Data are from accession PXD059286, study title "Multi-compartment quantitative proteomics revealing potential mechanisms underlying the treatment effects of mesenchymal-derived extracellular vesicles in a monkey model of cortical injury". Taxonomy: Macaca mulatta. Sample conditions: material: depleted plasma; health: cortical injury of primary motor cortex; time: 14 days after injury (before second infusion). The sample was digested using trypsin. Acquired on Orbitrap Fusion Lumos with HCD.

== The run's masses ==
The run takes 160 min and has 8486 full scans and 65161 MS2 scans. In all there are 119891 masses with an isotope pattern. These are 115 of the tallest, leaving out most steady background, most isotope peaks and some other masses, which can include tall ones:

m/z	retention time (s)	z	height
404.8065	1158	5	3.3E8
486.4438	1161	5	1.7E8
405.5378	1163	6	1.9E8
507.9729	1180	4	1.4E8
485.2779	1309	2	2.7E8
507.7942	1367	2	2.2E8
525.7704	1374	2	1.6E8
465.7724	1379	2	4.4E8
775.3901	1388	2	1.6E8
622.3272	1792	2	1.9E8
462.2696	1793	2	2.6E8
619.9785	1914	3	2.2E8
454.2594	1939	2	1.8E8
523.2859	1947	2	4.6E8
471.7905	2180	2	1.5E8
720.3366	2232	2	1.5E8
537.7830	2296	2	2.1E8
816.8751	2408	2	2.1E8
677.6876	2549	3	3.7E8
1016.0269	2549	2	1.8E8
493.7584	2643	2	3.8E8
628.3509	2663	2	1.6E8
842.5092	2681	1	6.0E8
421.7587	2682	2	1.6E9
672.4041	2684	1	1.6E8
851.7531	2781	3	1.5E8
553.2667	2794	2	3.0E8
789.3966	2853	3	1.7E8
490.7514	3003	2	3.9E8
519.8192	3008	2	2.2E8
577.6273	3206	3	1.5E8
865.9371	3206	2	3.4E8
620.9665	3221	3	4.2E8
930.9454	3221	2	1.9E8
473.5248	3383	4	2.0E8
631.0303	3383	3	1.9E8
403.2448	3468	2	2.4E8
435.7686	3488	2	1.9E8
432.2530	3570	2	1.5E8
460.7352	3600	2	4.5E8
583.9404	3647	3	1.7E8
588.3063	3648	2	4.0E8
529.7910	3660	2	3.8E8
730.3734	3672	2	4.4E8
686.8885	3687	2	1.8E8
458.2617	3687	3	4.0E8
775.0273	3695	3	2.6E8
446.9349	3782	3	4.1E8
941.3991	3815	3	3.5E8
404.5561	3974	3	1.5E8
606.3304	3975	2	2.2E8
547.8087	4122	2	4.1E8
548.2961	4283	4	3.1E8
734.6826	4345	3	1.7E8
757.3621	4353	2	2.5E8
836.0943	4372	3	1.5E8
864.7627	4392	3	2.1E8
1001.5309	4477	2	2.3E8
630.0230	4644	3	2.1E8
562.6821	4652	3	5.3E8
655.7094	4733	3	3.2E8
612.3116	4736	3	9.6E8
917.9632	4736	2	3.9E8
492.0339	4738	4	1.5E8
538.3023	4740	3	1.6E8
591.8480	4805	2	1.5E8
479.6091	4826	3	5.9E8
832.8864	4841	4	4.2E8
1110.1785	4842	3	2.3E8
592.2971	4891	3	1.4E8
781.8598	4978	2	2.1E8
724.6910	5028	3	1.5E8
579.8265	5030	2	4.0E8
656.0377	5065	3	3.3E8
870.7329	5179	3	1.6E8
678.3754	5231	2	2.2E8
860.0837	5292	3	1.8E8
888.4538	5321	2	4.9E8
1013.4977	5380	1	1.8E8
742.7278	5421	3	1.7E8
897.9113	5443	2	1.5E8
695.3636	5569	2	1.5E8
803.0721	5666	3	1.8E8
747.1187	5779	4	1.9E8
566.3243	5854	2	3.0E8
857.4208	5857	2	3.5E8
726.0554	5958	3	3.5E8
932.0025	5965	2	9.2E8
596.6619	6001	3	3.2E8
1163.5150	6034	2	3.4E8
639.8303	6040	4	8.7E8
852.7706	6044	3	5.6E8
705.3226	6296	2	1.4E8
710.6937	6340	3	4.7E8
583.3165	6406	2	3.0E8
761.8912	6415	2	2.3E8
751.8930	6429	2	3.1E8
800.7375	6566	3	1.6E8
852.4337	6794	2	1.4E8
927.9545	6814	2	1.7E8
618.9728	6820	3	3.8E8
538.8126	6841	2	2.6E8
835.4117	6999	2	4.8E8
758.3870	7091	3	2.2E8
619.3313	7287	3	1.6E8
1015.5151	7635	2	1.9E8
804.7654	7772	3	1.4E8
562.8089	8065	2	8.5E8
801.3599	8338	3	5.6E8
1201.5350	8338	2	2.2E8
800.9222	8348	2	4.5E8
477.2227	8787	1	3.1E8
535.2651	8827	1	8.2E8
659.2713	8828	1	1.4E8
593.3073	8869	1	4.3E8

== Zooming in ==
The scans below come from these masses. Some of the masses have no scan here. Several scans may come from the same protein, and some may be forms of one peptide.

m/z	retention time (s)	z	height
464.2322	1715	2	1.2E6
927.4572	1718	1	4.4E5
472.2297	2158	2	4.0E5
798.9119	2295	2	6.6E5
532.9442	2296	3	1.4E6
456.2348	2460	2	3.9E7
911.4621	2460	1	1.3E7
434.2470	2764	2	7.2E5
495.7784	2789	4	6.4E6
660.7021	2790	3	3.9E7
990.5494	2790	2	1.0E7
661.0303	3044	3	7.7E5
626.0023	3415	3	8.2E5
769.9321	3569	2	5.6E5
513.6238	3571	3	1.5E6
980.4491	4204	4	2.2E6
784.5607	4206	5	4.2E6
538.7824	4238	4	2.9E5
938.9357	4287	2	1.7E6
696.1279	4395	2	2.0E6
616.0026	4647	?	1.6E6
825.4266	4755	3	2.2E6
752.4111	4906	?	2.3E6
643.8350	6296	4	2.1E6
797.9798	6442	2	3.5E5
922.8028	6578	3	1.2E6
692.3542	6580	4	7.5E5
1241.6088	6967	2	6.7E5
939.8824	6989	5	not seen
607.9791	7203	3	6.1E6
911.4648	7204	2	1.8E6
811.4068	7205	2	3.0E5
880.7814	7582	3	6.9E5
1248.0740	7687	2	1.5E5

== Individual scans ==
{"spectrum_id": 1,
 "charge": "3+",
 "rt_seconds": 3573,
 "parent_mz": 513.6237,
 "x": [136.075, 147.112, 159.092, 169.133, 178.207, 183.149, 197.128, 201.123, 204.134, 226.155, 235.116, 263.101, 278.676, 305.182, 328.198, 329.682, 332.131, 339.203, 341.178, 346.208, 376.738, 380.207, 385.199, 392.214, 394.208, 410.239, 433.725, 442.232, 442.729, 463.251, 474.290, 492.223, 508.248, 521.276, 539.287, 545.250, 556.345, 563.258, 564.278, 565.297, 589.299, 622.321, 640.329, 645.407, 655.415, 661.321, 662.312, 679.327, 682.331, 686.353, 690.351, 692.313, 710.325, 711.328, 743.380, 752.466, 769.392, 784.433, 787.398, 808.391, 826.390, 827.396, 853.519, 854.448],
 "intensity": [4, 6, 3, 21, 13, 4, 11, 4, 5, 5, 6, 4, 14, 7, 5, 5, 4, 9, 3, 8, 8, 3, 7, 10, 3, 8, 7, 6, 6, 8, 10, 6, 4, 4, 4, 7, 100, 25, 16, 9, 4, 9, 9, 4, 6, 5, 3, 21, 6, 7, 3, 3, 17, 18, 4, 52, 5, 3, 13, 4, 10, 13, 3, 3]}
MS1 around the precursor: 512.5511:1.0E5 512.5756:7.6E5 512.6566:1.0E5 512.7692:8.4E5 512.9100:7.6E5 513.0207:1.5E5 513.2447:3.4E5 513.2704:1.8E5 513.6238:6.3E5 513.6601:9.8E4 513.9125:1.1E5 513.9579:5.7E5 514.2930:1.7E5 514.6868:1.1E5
Proposed peptide: PKDPTFTPVPIQAK
How sure: high, 99%
Fragment assignments: 556.35: y5 | 752.47: y7 | 169.13: int. PV-28 | 278.68: y5^2 | 787.40: b7 | 197.13: int. PV | 339.20: int. PIQ | 346.21: y3 | 410.24: int. PIQA | 376.74: y7^2 | 686.35: b6 | 433.73: b8-18^2 | 385.20: b7-18^2 | 655.42: y6 | 147.11: y1 | 442.73: b8^2 | 442.23: int. KDPT | 769.39: b7-18 | 328.20: y3-18 | 226.16: b2 | 201.12: y2-17 | 539.29: b5 | 521.28: b5-18 | 853.52: y8 | 341.18: b3

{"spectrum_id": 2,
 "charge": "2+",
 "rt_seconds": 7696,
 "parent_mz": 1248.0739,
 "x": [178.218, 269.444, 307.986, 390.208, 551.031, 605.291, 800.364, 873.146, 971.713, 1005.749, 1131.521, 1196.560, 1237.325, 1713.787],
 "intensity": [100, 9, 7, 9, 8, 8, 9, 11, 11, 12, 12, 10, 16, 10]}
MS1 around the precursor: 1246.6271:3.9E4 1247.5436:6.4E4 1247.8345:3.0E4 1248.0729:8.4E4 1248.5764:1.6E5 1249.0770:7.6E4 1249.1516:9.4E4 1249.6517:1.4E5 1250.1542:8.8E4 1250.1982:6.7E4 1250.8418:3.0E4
Proposed peptide: DTAFLGITDEATEGQFM(+15.99)YVTGGR
How sure: low, 60%
Fragment assignments: 1131.52: y10 | 390.21: y4 | 605.29: b6

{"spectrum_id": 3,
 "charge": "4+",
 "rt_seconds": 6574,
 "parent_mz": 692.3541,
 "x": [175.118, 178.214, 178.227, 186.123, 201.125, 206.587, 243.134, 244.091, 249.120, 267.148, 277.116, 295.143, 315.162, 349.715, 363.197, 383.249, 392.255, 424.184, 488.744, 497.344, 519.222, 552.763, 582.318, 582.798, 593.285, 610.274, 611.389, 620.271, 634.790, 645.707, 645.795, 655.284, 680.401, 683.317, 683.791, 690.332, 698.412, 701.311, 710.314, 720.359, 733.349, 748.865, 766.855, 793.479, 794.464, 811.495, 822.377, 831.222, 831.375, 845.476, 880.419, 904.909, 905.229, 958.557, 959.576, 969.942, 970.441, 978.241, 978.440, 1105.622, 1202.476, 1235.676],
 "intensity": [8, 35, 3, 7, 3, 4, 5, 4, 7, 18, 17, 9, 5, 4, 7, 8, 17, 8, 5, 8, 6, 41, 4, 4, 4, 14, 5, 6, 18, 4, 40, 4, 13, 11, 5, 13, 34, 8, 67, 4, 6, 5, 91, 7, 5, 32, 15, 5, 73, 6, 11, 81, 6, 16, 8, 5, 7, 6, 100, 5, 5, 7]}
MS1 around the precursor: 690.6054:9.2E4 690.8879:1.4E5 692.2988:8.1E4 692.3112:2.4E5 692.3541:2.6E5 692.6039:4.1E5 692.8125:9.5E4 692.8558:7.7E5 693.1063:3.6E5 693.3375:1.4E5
Proposed peptide: VGKVLNSIFFELEADEREPTESTR
How sure: high, 99%
Fragment assignments: 978.44: y16^2 | 766.86: y13^2 | 904.91: y15^2 | 831.38: y14^2 | 710.31: y12^2 | 552.76: y9^2 | 645.80: y11^2 | 698.41: b7 | 811.50: b8 | 267.15: int. FF-28 | 277.12: int. FE | 958.56: b9 | 822.38: y14-18^2 | 610.27: y10^2 | 680.40: b7-18 | 690.33: y6 | 295.14: int. FF | 497.34: b5 | 701.31: y12-18^2 | 424.18: int. FFE | 175.12: y1 | 363.20: y3 | 793.48: b8-18 | 249.12: int. FE-28 | 186.12: int. GK | 970.44: y16-17^2 M+1 | 794.46: b8-17 | 969.94: y16-17^2 | 611.39: b6 | 243.13: int. EL | 1105.62: b10 | 315.16: int. LNS | 349.72: b7^2 | 593.29: y5

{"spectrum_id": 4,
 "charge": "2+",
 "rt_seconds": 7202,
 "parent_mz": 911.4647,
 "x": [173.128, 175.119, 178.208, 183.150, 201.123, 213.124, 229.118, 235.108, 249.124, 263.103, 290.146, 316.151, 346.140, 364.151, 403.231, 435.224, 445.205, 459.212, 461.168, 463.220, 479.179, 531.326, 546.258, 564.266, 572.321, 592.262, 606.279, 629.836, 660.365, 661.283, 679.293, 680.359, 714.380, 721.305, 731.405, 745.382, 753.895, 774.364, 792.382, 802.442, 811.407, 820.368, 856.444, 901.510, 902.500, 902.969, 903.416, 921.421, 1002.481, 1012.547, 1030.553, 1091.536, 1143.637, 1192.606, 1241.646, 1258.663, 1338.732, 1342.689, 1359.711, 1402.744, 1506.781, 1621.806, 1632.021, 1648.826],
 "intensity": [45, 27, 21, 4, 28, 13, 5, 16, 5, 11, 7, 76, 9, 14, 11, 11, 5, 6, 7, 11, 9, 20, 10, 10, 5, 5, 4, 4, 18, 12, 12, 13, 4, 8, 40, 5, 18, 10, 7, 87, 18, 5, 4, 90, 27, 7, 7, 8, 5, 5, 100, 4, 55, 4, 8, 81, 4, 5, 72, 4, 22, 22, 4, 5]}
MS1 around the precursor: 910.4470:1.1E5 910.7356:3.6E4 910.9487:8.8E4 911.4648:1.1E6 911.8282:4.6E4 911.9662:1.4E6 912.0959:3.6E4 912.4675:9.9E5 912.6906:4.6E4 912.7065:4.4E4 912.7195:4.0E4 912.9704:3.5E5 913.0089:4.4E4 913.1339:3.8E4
Proposed peptide: SLDFTDLEVAAEKIDR
How sure: high, 99%
Fragment assignments: 1030.55: y9 | 901.51: y8 | 802.44: y7 | 1258.66: y11 | 316.15: b3 | 1359.71: y12 | 1143.64: y10 | 173.13: a2 | 731.41: y6 | 201.12: b2 | 175.12: y1 | 1621.81: y14 | 1506.78: y13 | 531.33: y4 | 660.37: y5 | 811.41: y14^2 | 753.90: y13^2 | 235.11: int. DF-28 | 364.15: int. DFT | 680.36: y12^2 | 661.28: b6-18 | 679.29: b6 | 263.10: int. DF | 403.23: y3 | 463.22: b4 | 435.22: a4 | 546.26: b5-18 | 774.36: b7-18 | 564.27: b5 | 479.18: int. DFTD | 346.14: int. DFT-18 | 1241.65: y11-17 | 921.42: b8 | 290.15: y2 | 903.42: b8-18 | 792.38: b7 | 459.21: int. TDLE | 1012.55: y9-18 | 249.12: int. FT | 745.38: y13-17^2 | 229.12: int. LD | 572.32: y10^2 | 1002.48: b9-18 | 1342.69: y12-17 | 445.21: b4-18 | 1091.54: b10 | 629.84: y11^2 | 714.38: y6-17

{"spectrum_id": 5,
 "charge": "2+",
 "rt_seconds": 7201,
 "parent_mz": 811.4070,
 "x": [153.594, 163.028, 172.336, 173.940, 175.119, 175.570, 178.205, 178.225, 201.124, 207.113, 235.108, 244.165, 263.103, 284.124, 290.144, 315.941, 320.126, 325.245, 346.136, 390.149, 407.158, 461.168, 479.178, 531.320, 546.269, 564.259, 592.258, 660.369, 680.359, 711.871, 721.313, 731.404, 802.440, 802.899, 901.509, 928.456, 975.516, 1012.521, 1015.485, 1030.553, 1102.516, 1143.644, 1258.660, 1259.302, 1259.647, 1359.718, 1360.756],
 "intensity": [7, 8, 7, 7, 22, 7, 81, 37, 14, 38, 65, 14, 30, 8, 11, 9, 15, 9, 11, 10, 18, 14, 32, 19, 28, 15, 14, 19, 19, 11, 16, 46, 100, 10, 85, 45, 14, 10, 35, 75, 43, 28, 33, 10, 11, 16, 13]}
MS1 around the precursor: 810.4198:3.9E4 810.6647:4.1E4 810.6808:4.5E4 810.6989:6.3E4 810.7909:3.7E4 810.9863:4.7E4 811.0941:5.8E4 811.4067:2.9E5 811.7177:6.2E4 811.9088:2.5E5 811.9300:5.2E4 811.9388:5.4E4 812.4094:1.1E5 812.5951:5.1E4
Relative to scan 4, this peptide measures about 200.12 Da lighter. The two peak together, so the shorter may have broken off the longer in the ion source. The peaks in common include that scan's y6, y7, y8, y9, y10, y11, y12 and y12^2. Shifted by that mass: scan 4's b4 to 263.10 (b2 here), b6 to 479.18 (b4 here), b7 to 592.26 (b5 here), b8 to 721.31 (b6 here).
Proposed peptide: DFTDLEVAAEKIDR
How sure: high, 99%
Fragment assignments: 802.44: y7 | 901.51: y8 | 1030.55: y9 | 235.11: a2 | 731.40: y6 | 1258.66: y11 | 479.18: b4 | 263.10: b2 | 1143.64: y10 | 175.12: y1 | 680.36: y12^2 | 531.32: y4 | 660.37: y5 | 721.31: b6 | 1359.72: y12 | 461.17: b4-18 | 592.26: b5 | 346.14: b3-18 | 290.14: y2 | 802.90: prec-17^2

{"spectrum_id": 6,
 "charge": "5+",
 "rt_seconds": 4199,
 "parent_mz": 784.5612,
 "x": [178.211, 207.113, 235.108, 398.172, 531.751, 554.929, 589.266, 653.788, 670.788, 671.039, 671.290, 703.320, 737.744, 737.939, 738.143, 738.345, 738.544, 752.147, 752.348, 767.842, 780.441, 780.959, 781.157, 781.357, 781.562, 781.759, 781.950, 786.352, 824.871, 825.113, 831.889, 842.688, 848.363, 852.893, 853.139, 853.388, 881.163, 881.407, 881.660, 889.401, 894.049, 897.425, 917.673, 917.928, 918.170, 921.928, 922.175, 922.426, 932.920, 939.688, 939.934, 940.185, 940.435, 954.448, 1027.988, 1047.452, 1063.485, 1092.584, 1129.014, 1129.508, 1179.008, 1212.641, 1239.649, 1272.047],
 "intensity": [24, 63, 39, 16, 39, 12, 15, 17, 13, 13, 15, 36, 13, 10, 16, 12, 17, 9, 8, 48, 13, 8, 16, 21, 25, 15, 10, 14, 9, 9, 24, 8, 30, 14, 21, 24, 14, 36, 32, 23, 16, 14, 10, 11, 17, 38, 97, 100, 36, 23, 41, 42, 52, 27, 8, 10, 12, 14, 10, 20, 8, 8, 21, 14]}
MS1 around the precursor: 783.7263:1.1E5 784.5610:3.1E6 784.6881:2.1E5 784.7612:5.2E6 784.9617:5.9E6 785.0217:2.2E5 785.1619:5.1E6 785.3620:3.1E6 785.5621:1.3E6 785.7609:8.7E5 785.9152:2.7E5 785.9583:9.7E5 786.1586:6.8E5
Proposed peptide: YAYLLRPSQFHGEAC(+57.02)NFSDKEVEDC(+57.02)VTNRPC(+57.02)R
How sure: medium, 75%
Fragment assignments: 207.11: a2 | 767.84: y12^2 | 531.75: y8^2 | 235.11: b2 | 932.92: y15^2 | 703.32: y11^2 | 848.36: y21^3 | 954.45: b16^2 | 781.56: prec-17^5 M+2 | 831.89: y13^2 | 889.40: y14^2 | 781.36: prec-17^5 M+1 | 1239.65: b10 | 1129.51: b19^2 M+1 | 653.79: y10^2 | 894.05: y22^3 | 738.14: y30^5 M+2 | 398.17: b3 | 781.16: prec-17^5 | 781.76: prec-17^5 M+3 | 589.27: y9^2 | 1272.05: y21^2 | 1092.58: b9 | 897.43: b15^2 | 737.74: y30^5 | 780.44: b6 | 554.93: y13^3 | 738.35: y30^5 M+3 | 737.94: y30^5 M+1 | 1129.01: b19^2 | 780.96: prec-18^5 | 1179.01: y19^2 | 1027.99: b17^2

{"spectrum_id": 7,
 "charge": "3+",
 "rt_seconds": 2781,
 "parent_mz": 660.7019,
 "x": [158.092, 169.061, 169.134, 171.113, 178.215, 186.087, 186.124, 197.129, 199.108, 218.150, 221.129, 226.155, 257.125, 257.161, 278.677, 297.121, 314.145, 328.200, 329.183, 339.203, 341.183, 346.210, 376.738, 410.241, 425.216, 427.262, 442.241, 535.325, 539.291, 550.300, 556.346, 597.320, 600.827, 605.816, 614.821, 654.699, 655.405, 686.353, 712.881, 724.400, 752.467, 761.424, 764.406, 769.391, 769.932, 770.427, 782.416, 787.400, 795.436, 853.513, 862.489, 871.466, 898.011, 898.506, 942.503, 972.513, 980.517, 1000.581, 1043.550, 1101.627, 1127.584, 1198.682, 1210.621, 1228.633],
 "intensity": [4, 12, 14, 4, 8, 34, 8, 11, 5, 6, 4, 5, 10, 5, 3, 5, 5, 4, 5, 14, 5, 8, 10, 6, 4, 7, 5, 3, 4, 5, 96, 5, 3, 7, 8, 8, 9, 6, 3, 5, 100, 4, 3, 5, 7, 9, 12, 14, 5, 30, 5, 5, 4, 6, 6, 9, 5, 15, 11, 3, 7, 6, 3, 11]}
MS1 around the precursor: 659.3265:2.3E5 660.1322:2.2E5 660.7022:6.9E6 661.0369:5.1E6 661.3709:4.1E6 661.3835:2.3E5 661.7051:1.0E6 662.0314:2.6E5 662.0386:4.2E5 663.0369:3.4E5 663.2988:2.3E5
Relative to scan 1, this peptide measures about 441.23 Da heavier. Recurring here: that scan's y3, y5, y5^2, y7, y7^2 and y8. Shifted by that mass: that scan's b3 to 782.42 (b8 here), b5 to 980.52 (b10 here), b6 to 1127.58 (b11 here), b7 to 1228.63 (b12 here).
Proposed peptide: ANAGKPKDPTFTPVPIQAK
How sure: high, 99%
Fragment assignments: 752.47: y7 | 556.35: y5 | 186.09: b2 | 853.51: y8 | 1000.58: y9 | 339.20: int. PIQ | 169.13: int. PV-28 | 169.06: b2-17 | 782.42: b8 | 1228.63: b12 | 197.13: int. PV | 257.13: b3 | 376.74: y7^2 | 770.43: y14^2 M+1 | 186.12: int. GK | 654.70: prec-18^3 | 346.21: y3 | 614.82: b12^2 | 769.93: y14^2 | 605.82: b12-18^2 | 1127.58: b11 | 427.26: y8^2 | 410.24: int. PIQA | 686.35: int. PKDPTF | 1198.68: y11 | 218.15: y2 | 898.51: y17^2 M+1 | 442.24: b5 | 341.18: int. PKD | 226.16: int. KP | 980.52: b10 | 257.16: int. AGK | 297.12: b4-17 | 314.15: b4 | 862.49: y16^2 | 329.18: y3-17 | 199.11: int. PT | 898.01: y17^2 | 328.20: y3-18 | 158.09: a2 | 171.11: int. PT-28 | 539.29: b6 | 425.22: b5-17 | 761.42: y14-17^2 | 1101.63: y10 | 712.88: b14^2 | 535.33: int. PVPIQ | 278.68: y5^2 | 1210.62: b12-18 | 764.41: b8-18

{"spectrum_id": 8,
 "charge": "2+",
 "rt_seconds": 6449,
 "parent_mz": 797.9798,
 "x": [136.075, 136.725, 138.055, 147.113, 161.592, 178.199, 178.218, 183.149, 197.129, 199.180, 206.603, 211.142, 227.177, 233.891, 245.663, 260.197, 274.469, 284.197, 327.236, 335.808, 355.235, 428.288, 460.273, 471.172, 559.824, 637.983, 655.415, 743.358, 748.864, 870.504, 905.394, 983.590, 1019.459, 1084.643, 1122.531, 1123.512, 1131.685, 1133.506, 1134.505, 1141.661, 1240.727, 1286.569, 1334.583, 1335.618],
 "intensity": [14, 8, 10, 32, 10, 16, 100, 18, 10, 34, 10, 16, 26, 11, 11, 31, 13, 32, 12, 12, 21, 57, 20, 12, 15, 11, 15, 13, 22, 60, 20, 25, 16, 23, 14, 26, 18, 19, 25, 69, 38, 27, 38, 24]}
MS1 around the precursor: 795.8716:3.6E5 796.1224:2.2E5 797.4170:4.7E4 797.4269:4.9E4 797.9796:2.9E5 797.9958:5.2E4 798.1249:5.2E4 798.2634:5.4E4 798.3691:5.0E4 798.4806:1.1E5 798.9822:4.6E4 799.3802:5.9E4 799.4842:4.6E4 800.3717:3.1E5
Proposed peptide: IIGAVGTLGSANLPLAK
How sure: high, 99%
Fragment assignments: 1141.66: y12 | 870.50: y9 | 428.29: y4 | 1240.73: y13 | 199.18: a2 | 147.11: y1 | 284.20: b3 | 227.18: b2 | 983.59: y10 | 1084.64: y11 | 355.24: b4 | 655.42: y6

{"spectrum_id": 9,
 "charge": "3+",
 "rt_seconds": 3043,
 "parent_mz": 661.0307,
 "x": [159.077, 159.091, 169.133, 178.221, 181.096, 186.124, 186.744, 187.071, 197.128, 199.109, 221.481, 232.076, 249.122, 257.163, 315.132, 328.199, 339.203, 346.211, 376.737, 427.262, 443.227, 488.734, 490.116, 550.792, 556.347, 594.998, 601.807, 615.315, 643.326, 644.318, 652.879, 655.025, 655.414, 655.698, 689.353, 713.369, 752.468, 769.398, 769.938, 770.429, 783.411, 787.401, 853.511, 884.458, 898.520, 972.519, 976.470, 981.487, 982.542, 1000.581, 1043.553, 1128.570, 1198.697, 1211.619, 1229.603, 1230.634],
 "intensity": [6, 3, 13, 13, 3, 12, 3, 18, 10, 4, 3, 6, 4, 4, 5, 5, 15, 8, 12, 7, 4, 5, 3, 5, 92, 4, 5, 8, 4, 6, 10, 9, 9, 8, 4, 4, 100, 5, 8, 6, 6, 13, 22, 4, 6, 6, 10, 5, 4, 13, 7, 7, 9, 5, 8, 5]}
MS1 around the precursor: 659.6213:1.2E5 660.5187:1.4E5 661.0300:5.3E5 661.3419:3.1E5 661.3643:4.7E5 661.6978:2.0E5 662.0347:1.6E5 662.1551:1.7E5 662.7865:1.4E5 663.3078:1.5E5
Relative to scan 7, this peptide measures about 0.99 Da heavier. Recurring here: that scan's y5, y7, y7^2, y8, y8^2, y9, y11 and y14^2. Shifted by that mass: that scan's b2 to 187.07, b4 to 315.13, b5 to 443.23, b8 to 783.41, b10 to 981.49.
Proposed peptide: AN(+0.98)AGKPKDPTFTPVPIQAK
How sure: high, 98%
Fragment assignments: 752.47: y7 | 556.35: y5 | 853.51: y8 | 187.07: b2 | 339.20: int. PIQ | 169.13: int. PV-28 | 1000.58: y9 | 376.74: y7^2 | 186.12: int. GK | 197.13: int. PV | 655.41: y6 | 655.03: prec-18^3 | 1198.70: y11 | 1229.60: b12 | 346.21: y3 | 615.32: b12^2 | 769.94: y14^2 | 1128.57: b11 | 427.26: y8^2 | 159.08: a2 | 783.41: b8 | 1211.62: b12-18 | 328.20: y3-18 | 315.13: b4 | 981.49: b10 | 713.37: b14^2 | 443.23: b5 | 199.11: int. PT | 257.16: int. AGK | 249.12: int. TF | 181.10: int. PT-18

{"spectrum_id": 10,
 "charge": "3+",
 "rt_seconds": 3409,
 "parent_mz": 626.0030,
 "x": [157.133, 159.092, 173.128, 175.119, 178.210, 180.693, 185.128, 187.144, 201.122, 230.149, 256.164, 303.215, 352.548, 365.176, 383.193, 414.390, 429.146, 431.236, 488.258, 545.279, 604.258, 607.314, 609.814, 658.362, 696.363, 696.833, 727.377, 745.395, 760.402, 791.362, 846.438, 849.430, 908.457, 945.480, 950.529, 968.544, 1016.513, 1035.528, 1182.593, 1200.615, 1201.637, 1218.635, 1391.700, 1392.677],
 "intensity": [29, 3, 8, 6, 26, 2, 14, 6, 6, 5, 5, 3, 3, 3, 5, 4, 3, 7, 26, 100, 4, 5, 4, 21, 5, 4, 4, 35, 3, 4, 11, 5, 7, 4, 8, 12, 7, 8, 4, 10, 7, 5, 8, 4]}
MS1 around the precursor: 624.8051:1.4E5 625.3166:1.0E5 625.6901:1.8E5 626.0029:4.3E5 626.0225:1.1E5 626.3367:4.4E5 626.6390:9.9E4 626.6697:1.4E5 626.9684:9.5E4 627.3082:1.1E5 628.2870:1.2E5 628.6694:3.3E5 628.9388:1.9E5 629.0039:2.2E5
Proposed peptide: ALATKPGLDTYSLGGGGAAR
How sure: high, 99%
Fragment assignments: 545.28: y7 | 745.40: y9 | 157.13: a2 | 488.26: y6 | 658.36: y8 | 185.13: b2 | 968.54: b10 | 846.44: y18^2 | 1200.62: b12-18 | 1391.70: y15 | 950.53: b10-18 | 173.13: int. SL-28 | 908.46: y10 | 431.24: y5 | 201.12: int. SL | 175.12: y1 | 230.15: int. TK | 1218.64: b12 | 383.19: int. PGLD | 256.16: b3 | 727.38: y9-18 | 760.40: y16^2

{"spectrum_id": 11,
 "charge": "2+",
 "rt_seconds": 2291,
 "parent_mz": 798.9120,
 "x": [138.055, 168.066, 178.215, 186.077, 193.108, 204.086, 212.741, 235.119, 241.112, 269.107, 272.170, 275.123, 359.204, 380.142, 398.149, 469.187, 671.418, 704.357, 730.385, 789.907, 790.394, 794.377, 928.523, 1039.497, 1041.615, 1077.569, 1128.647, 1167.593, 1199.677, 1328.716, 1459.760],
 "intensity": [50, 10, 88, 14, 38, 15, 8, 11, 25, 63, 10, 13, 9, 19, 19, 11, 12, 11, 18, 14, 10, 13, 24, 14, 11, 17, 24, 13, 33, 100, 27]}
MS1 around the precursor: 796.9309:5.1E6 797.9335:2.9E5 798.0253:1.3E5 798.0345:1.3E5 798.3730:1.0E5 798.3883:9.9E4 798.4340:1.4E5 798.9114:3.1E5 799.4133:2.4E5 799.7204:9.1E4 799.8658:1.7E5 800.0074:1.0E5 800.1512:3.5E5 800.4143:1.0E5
Proposed peptide: HMEASLQELKASPR
How sure: high, 99%
Fragment assignments: 1328.72: y12 | 269.11: b2 | 1199.68: y11 | 1459.76: y13 | 241.11: a2 | 928.52: y8 | 1128.65: y10 | 398.15: b3 | 380.14: b3-18 | 730.39: y13^2 | 789.91: prec-18^2 | 1039.50: b9 | 1167.59: b10 | 671.42: y6 | 469.19: b4 | 1041.62: y9 | 272.17: y2 | 790.39: prec-17^2 | 359.20: y3

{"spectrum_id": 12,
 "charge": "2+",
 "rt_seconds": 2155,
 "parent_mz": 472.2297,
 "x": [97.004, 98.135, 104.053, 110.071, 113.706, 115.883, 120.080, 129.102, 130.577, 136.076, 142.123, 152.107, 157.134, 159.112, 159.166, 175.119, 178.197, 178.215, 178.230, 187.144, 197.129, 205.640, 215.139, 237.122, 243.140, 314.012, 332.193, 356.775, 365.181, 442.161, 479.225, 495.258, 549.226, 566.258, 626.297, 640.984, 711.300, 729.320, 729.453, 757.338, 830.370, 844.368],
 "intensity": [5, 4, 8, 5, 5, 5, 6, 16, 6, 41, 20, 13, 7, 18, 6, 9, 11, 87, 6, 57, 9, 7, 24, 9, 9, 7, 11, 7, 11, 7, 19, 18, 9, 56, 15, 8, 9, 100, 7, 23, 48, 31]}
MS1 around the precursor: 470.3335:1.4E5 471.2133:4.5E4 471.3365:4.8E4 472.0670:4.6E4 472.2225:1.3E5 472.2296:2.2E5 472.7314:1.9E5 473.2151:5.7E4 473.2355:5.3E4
Proposed peptide: LTYSNW(+31.99)K
How sure: fairly high, 90%
Fragment assignments: 729.32: y5 | 187.14: a2 | 566.26: y4 | 830.37: y6 | 136.08: immonium Y | 215.14: b2 | 479.23: y3 | 129.10: y1-18 | 365.18: y2 | 197.13: b2-18 | 549.23: y4-17

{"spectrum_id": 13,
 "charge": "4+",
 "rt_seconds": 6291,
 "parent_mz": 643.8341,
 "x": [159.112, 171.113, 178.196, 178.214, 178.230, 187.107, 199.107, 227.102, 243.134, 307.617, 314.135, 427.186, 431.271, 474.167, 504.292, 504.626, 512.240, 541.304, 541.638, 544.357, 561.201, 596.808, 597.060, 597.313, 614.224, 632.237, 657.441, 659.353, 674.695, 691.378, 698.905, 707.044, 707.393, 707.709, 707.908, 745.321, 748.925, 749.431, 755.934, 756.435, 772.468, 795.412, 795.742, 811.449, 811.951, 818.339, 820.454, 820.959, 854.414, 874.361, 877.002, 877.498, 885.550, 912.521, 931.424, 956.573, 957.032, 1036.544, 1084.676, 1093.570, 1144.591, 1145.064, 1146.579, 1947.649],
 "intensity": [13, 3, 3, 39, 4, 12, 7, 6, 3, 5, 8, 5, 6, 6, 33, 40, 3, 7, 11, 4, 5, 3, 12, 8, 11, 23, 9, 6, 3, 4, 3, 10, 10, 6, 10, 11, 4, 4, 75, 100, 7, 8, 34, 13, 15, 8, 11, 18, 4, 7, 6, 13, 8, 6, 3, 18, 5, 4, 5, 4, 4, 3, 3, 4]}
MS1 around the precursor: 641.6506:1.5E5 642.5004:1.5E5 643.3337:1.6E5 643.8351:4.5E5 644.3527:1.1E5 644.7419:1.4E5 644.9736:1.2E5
Proposed peptide: unassigned

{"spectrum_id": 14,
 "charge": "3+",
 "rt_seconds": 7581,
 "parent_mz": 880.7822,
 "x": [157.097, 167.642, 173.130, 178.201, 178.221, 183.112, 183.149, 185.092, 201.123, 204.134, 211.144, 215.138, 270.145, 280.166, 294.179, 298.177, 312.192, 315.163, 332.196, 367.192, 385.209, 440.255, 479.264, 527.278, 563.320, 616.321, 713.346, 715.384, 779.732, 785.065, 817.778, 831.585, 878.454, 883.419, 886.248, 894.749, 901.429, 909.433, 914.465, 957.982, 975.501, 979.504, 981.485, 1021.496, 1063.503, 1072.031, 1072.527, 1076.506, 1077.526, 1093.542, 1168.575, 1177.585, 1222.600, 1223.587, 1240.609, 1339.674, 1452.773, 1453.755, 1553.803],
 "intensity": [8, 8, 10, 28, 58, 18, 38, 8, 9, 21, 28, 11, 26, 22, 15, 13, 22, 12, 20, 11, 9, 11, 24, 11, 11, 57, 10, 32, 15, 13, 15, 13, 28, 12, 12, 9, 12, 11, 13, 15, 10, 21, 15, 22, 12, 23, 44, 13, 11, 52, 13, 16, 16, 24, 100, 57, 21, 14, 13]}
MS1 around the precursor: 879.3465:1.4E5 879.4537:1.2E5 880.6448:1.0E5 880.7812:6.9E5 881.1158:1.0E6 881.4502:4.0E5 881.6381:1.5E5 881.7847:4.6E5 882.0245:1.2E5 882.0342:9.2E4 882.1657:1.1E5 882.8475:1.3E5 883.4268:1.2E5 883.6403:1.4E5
Proposed peptide: ISSPLTGASADSTLVFNTYVHFQGK
How sure: high, 99%
Fragment assignments: 1240.61: y10 | 1339.67: y11 | 616.32: y5 | 1093.54: y9 | 1072.53: b21-18^2 | 183.15: int. PL-28 | 715.38: y6 | 878.45: y7 | 211.14: int. PL | 270.15: b3-18 | 479.26: y4 | 1223.59: y10-17 | 1072.03: y20^2 | 280.17: int. SPL-18 | 312.19: int. PLT | 1021.50: y19^2 | 204.13: y2 | 979.50: y8 | 1452.77: y12 | 332.20: y3 | 183.11: b2-18 | 1222.60: y10-18 | 294.18: int. PLT-18 | 1553.80: y13 | 1076.51: y9-17 | 298.18: int. SPL | 1168.58: y22-17^2 | 785.07: y22^3 | 315.16: y3-17 | 1063.50: y20-17^2 | 215.14: int. LT | 367.19: b4-18 | 173.13: a2 | 201.12: b2 | 385.21: b4 | 185.09: int. SP | 157.10: int. SP-28

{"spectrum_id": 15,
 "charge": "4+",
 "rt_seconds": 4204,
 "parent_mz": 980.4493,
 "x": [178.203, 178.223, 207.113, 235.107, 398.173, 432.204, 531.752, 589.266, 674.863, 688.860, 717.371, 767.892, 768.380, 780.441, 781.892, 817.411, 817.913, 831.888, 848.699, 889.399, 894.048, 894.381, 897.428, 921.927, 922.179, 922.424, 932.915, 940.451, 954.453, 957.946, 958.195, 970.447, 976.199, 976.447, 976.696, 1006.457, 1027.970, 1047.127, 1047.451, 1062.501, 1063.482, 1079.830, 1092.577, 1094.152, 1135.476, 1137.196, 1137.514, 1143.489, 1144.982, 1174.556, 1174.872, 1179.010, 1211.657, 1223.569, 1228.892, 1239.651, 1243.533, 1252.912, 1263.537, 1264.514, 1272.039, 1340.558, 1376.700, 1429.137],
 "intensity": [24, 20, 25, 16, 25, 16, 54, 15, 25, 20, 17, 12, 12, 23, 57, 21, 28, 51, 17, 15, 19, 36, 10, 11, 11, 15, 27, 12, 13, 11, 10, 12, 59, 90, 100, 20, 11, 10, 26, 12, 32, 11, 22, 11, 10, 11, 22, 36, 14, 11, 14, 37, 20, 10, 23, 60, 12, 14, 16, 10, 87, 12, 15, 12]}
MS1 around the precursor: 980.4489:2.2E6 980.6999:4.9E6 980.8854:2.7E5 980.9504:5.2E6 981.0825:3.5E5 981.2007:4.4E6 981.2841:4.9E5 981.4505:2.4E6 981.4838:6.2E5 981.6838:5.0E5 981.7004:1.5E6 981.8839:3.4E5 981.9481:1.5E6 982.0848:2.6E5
Proposed peptide: YAYLLRPSQFHGEAC(+57.02)NFSDKEVEDC(+57.02)VTNRPC(+57.02)R
How sure: medium, 75%
Fragment assignments: 976.70: prec-17^4 M+2 | 976.45: prec-17^4 M+1 | 1272.04: y21^2 | 1239.65: b10 | 976.20: prec-17^4 | 781.89: b13^2 | 531.75: y8^2 | 831.89: y13^2 | 1179.01: y19^2 | 1143.49: y18^2 | 894.38: y22^3 M+1 | 1063.48: y17^2 | 817.91: b14^2 M+1 | 932.92: y15^2 | 398.17: b3 | 207.11: a2 | 1228.89: y30^3 | 780.44: b6 | 1092.58: b9 | 817.41: b14^2 | 1211.66: a10 | 688.86: b11^2 | 1006.46: y16^2 | 894.05: y22^3 | 717.37: b12^2 | 432.20: y3 | 235.11: b2 | 1263.54: y21-17^2 | 589.27: y9^2 | 889.40: y14^2 | 1376.70: b11 | 922.42: y30^4 M+2 | 954.45: b16^2 | 1429.14: b24^2 | 1243.53: y20^2 | 1062.50: y8 | 1340.56: y22^2 | 922.18: y30^4 M+1 | 921.93: y30^4 | 1027.97: b17^2 | 1174.56: y29^3 | 897.43: b15^2 | 1047.13: y26^3

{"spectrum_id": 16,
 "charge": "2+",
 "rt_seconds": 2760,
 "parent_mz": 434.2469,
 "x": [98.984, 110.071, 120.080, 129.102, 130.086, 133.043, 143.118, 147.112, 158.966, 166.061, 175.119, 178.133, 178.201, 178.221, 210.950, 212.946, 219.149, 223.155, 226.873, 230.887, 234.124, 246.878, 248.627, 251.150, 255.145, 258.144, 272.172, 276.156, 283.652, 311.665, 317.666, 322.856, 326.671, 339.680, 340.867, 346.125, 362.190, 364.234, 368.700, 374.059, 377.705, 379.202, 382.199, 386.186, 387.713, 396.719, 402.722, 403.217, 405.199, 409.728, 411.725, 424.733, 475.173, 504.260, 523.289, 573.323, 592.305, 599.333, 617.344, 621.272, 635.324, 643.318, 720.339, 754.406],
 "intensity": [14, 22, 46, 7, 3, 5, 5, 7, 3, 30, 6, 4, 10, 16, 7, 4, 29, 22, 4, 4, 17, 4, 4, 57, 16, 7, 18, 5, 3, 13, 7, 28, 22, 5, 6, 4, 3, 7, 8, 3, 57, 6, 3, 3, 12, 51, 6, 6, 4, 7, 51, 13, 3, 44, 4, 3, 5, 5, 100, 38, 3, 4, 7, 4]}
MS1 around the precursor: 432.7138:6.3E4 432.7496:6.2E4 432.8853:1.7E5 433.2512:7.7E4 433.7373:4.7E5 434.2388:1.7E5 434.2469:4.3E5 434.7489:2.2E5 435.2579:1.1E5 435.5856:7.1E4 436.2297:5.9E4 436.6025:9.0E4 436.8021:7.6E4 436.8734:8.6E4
Proposed peptide: IHLTMPR
How sure: high, 99%
Fragment assignments: 617.34: y5 | 251.15: b2 | 377.71: y6^2 | 504.26: y4 | 223.16: a2 | 110.07: immonium H | 272.17: y2 | 255.15: y2-17 | 368.70: y6-18^2 | 364.23: b3 | 403.22: y3 | 175.12: y1 | 599.33: y5-18 | 754.41: y6 | 386.19: y3-17

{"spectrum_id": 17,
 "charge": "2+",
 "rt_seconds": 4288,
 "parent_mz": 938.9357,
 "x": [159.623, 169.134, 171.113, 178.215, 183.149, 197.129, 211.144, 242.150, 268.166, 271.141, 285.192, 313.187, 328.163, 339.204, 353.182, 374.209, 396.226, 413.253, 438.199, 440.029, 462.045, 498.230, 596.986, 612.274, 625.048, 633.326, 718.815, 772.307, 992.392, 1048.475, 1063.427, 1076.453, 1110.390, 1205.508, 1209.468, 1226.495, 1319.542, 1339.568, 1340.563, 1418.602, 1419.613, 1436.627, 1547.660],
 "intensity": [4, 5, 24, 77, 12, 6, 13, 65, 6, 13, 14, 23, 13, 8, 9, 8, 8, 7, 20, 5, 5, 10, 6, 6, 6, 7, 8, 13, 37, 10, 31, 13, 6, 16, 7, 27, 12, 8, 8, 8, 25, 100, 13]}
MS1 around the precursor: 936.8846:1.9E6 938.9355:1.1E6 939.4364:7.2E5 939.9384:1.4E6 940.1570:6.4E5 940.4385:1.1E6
Proposed peptide: GIAAQPLYAGYC(+57.02)NHENV
How sure: high, 99%
Fragment assignments: 1436.63: y12 | 242.15: b3 | 992.39: y8 | 1063.43: y9 | 1226.50: y10 | 1419.61: y12-17 | 171.11: b2 | 313.19: b4 | 285.19: a4 | 772.31: y6 | 271.14: int. AAQ | 211.14: int. PL | 1547.66: y13-17 | 183.15: int. PL-28 | 498.23: y4 | 1340.56: y11 M+1 | 339.20: int. QPL | 374.21: int. PLY | 718.82: y12^2 | 1339.57: y11 | 1209.47: y10-17 | 612.27: y5

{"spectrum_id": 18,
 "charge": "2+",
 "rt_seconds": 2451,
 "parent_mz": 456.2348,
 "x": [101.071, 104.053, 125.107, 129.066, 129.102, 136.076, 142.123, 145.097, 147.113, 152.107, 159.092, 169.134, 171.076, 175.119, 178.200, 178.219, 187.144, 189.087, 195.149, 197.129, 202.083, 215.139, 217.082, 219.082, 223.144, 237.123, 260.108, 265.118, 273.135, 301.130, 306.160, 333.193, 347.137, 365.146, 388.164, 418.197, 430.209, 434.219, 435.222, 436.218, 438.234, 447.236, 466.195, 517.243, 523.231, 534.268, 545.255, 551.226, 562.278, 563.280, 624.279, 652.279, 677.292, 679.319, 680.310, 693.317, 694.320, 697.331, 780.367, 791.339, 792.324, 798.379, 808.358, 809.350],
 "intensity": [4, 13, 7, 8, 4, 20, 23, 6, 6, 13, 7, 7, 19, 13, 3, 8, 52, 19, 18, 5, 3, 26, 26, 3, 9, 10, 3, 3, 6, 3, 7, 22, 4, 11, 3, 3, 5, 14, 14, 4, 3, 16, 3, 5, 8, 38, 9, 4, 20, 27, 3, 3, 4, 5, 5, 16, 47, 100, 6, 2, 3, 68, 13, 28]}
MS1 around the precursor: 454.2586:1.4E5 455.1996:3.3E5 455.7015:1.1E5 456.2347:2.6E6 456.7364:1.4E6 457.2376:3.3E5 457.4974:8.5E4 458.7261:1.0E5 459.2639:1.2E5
Compared with scan 12, the neutral mass is about 31.99 Da lighter. Shared peaks include scan 12's b2. Moved by the same mass: that scan's y2 to 333.19, y3 to 447.24, y4 to 534.27, y5 to 697.33, y6 to 798.38.
Proposed peptide: LTYSNWK
How sure: high, 99%
Fragment assignments: 697.33: y5 | 798.38: y6 | 187.14: a2 | 534.27: y4 | 215.14: b2 | 333.19: y2 | 136.08: immonium Y | 447.24: y3 | 365.15: int. YSN | 237.12: int. TY-28 | 159.09: immonium W | 780.37: y6-18 | 273.14: int. NW-28 | 147.11: y1 | 517.24: y4-17 | 197.13: b2-18 | 679.32: y5-18 | 430.21: y3-17 | 680.31: y5-17 | 551.23: int. YSNW | 347.14: int. YSN-18 | 129.10: y1-18 | 265.12: int. TY | 202.08: int. SN | 388.16: int. SNW | 301.13: int. NW | 466.20: int. TYSN

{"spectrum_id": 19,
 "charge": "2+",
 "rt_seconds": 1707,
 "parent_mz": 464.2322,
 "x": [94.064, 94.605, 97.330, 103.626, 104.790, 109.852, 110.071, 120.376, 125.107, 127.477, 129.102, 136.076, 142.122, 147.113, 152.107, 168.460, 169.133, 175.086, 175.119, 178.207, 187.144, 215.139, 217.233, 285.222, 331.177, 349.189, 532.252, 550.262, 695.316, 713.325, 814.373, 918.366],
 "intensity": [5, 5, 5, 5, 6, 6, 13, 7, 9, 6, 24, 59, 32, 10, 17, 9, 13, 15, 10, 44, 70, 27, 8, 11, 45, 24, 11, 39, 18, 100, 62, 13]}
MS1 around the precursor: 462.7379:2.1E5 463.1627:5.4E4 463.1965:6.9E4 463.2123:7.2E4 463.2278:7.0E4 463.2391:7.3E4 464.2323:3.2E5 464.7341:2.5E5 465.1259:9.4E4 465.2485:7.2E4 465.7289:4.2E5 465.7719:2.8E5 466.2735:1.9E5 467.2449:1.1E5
Relative to scan 18, the neutral mass is about 15.99 Da heavier. Shared peaks include scan 18's b2 and y1. Shifted by that mass: scan 18's y2 to 349.19, y4 to 550.26, y5 to 713.33, y6 to 814.37.
Proposed peptide: LTYSNW(+15.99)K
How sure: fairly high, 90%
Fragment assignments: 713.33: y5 | 187.14: a2 | 814.37: y6 | 136.08: immonium Y | 331.18: y2-18 | 550.26: y4 | 215.14: b2 | 349.19: y2 | 129.10: y1-18 | 695.32: y5-18 | 532.25: y4-18 | 147.11: y1

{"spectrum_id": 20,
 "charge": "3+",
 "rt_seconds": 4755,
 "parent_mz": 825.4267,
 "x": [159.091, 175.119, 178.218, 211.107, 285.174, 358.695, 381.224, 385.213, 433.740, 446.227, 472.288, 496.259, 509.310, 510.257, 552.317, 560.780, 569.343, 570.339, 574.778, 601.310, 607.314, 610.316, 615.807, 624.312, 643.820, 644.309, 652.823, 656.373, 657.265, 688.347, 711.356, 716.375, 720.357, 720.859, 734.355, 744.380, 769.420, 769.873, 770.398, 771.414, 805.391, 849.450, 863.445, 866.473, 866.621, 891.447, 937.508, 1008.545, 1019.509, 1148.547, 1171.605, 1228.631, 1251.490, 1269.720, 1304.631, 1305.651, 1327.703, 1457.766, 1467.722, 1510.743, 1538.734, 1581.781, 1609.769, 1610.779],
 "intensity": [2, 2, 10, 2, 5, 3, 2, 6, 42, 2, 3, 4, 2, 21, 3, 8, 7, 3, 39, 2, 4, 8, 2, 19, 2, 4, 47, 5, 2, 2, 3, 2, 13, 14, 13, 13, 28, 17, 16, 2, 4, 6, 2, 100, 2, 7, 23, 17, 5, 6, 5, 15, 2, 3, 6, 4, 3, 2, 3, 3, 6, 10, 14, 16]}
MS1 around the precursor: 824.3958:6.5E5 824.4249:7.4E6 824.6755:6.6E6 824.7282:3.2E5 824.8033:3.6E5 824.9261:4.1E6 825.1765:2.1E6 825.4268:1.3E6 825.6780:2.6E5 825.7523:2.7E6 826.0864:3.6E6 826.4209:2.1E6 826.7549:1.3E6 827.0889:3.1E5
Proposed peptide: unknown

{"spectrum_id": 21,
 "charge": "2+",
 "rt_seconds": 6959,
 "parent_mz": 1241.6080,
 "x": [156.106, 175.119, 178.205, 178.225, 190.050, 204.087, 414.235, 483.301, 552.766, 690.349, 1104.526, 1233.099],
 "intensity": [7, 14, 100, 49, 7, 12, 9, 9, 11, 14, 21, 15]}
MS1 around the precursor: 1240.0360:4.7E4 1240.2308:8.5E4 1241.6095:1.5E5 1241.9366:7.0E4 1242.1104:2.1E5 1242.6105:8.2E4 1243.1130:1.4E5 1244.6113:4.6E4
Relative to scan 3, the neutral mass is about 284.19 Da lighter. Shared peaks include that scan's y1 and y6. Moved by the same mass: that scan's b7 to 414.24 (b4 here).
Proposed peptide: VLNSIFFELEADEREPTESTR
How sure: low, 60%
Fragment assignments: 1104.53: y9 | 1233.10: prec-17^2 | 175.12: y1 | 690.35: y6 | 414.24: b4

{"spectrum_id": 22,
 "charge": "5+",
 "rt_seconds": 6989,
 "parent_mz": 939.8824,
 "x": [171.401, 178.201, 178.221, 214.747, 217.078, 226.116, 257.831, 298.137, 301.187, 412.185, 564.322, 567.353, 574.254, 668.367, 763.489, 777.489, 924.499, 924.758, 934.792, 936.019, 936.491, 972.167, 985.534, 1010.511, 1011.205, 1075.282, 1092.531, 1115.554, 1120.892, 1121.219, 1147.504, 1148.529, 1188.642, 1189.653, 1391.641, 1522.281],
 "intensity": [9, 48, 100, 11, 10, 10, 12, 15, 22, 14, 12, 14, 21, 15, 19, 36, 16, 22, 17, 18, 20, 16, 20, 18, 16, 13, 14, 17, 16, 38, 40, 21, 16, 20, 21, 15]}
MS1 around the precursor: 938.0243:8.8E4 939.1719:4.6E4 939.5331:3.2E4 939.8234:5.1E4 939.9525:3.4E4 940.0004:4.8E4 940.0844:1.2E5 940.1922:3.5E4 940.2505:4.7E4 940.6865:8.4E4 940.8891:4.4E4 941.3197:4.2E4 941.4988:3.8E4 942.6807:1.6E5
Proposed peptide: unassigned

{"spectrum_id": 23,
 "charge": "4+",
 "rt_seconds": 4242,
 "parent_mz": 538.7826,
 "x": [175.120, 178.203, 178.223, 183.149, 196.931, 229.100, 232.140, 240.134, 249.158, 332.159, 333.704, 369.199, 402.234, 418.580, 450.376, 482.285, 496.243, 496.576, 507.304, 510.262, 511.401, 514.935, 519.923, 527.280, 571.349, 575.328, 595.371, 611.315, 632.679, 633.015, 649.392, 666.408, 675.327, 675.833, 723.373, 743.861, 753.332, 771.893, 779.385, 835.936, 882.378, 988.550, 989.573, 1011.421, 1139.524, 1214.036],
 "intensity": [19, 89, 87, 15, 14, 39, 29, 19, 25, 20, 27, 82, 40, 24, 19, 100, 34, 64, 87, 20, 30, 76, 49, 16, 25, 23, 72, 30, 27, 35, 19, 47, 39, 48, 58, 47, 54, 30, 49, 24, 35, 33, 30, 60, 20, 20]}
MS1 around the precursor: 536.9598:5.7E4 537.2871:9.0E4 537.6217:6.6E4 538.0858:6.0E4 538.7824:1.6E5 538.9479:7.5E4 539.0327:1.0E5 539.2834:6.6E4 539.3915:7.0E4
Proposed peptide: C(+57.02)LPRQ(-17.03)DEEKPLHALLHGR
How sure: medium, 70%
Fragment assignments: 482.29: y4 | 507.30: y9^2 | 369.20: y3 | 595.37: y5 | 1011.42: b8 | 753.33: b6 | 779.39: b13^2 | 519.92: b13^3 | 675.83: b11^2 M+1 | 743.86: b12^2 | 666.41: y6 | 402.23: y7^2 | 675.33: b11^2 | 882.38: b7 | 496.24: b12^3 | 232.14: y2 | 333.70: y6^2 | 571.35: y10^2 | 1139.52: b9 | 175.12: y1 | 527.28: b4

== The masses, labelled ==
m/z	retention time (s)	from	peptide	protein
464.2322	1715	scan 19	LTYSNW(+15.99)K	MBL1
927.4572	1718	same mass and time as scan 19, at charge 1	LTYSNW(+15.99)K	MBL1
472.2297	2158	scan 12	LTYSNW(+31.99)K	MBL1
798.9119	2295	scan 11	HMEASLQELKASPR	IGFBP5
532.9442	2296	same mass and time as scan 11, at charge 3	HMEASLQELKASPR	IGFBP5
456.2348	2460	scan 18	LTYSNWK	MBL1
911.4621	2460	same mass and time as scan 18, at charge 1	LTYSNWK	MBL1
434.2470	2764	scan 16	IHLTMPR	AGT
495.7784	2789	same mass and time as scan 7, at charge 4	ANAGKPKDPTFTPVPIQAK	AGT
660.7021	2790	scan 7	ANAGKPKDPTFTPVPIQAK	AGT
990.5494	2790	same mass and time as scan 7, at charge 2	ANAGKPKDPTFTPVPIQAK	AGT
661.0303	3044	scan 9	AN(+0.98)AGKPKDPTFTPVPIQAK	AGT
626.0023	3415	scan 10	ALATKPGLDTYSLGGGGAAR	NAGLU
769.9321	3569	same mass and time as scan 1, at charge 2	PKDPTFTPVPIQAK	AGT
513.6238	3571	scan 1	PKDPTFTPVPIQAK	AGT
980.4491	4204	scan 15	YAYLLRPSQFHGEAC(+57.02)NFSDKEVEDC(+57.02)VTNRPC(+57.02)R (uncertain)	-
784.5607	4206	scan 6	YAYLLRPSQFHGEAC(+57.02)NFSDKEVEDC(+57.02)VTNRPC(+57.02)R (uncertain)	-
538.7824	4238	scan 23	C(+57.02)LPRQ(-17.03)DEEKPLHALLHGR (uncertain)	IGFBP5, if the peptide is right
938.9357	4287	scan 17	GIAAQPLYAGYC(+57.02)NHENV	HEXB
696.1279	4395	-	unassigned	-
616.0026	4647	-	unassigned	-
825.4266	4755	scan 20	unassigned	-
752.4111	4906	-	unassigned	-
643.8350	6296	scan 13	unassigned	-
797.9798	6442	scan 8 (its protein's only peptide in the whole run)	IIGAVGTLGSANLPLAK	ACE (rests on one peptide)
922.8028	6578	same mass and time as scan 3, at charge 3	VGKVLNSIFFELEADEREPTESTR	AGT
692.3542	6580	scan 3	VGKVLNSIFFELEADEREPTESTR	AGT
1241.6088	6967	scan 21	VLNSIFFELEADEREPTESTR (uncertain)	AGT, if the peptide is right
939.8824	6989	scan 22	unassigned	-
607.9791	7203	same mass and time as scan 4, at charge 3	SLDFTDLEVAAEKIDR	AGT
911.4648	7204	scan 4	SLDFTDLEVAAEKIDR	AGT
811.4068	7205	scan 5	DFTDLEVAAEKIDR	AGT
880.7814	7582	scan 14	ISSPLTGASADSTLVFNTYVHFQGK	AGT
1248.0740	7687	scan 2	DTAFLGITDEATEGQFM(+15.99)YVTGGR (uncertain)	MBL1, if the peptide is right

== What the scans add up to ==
- Scans 1, 3, 4, 5, 7, 9, 14 and 16: 7 peptides of Angiotensinogen (AGT, G7MFR4). These scans cover residues 57-75, 238-253, 263-287, 377-383 and 421-444 of its 485 residues. Scan 21 may belong here too.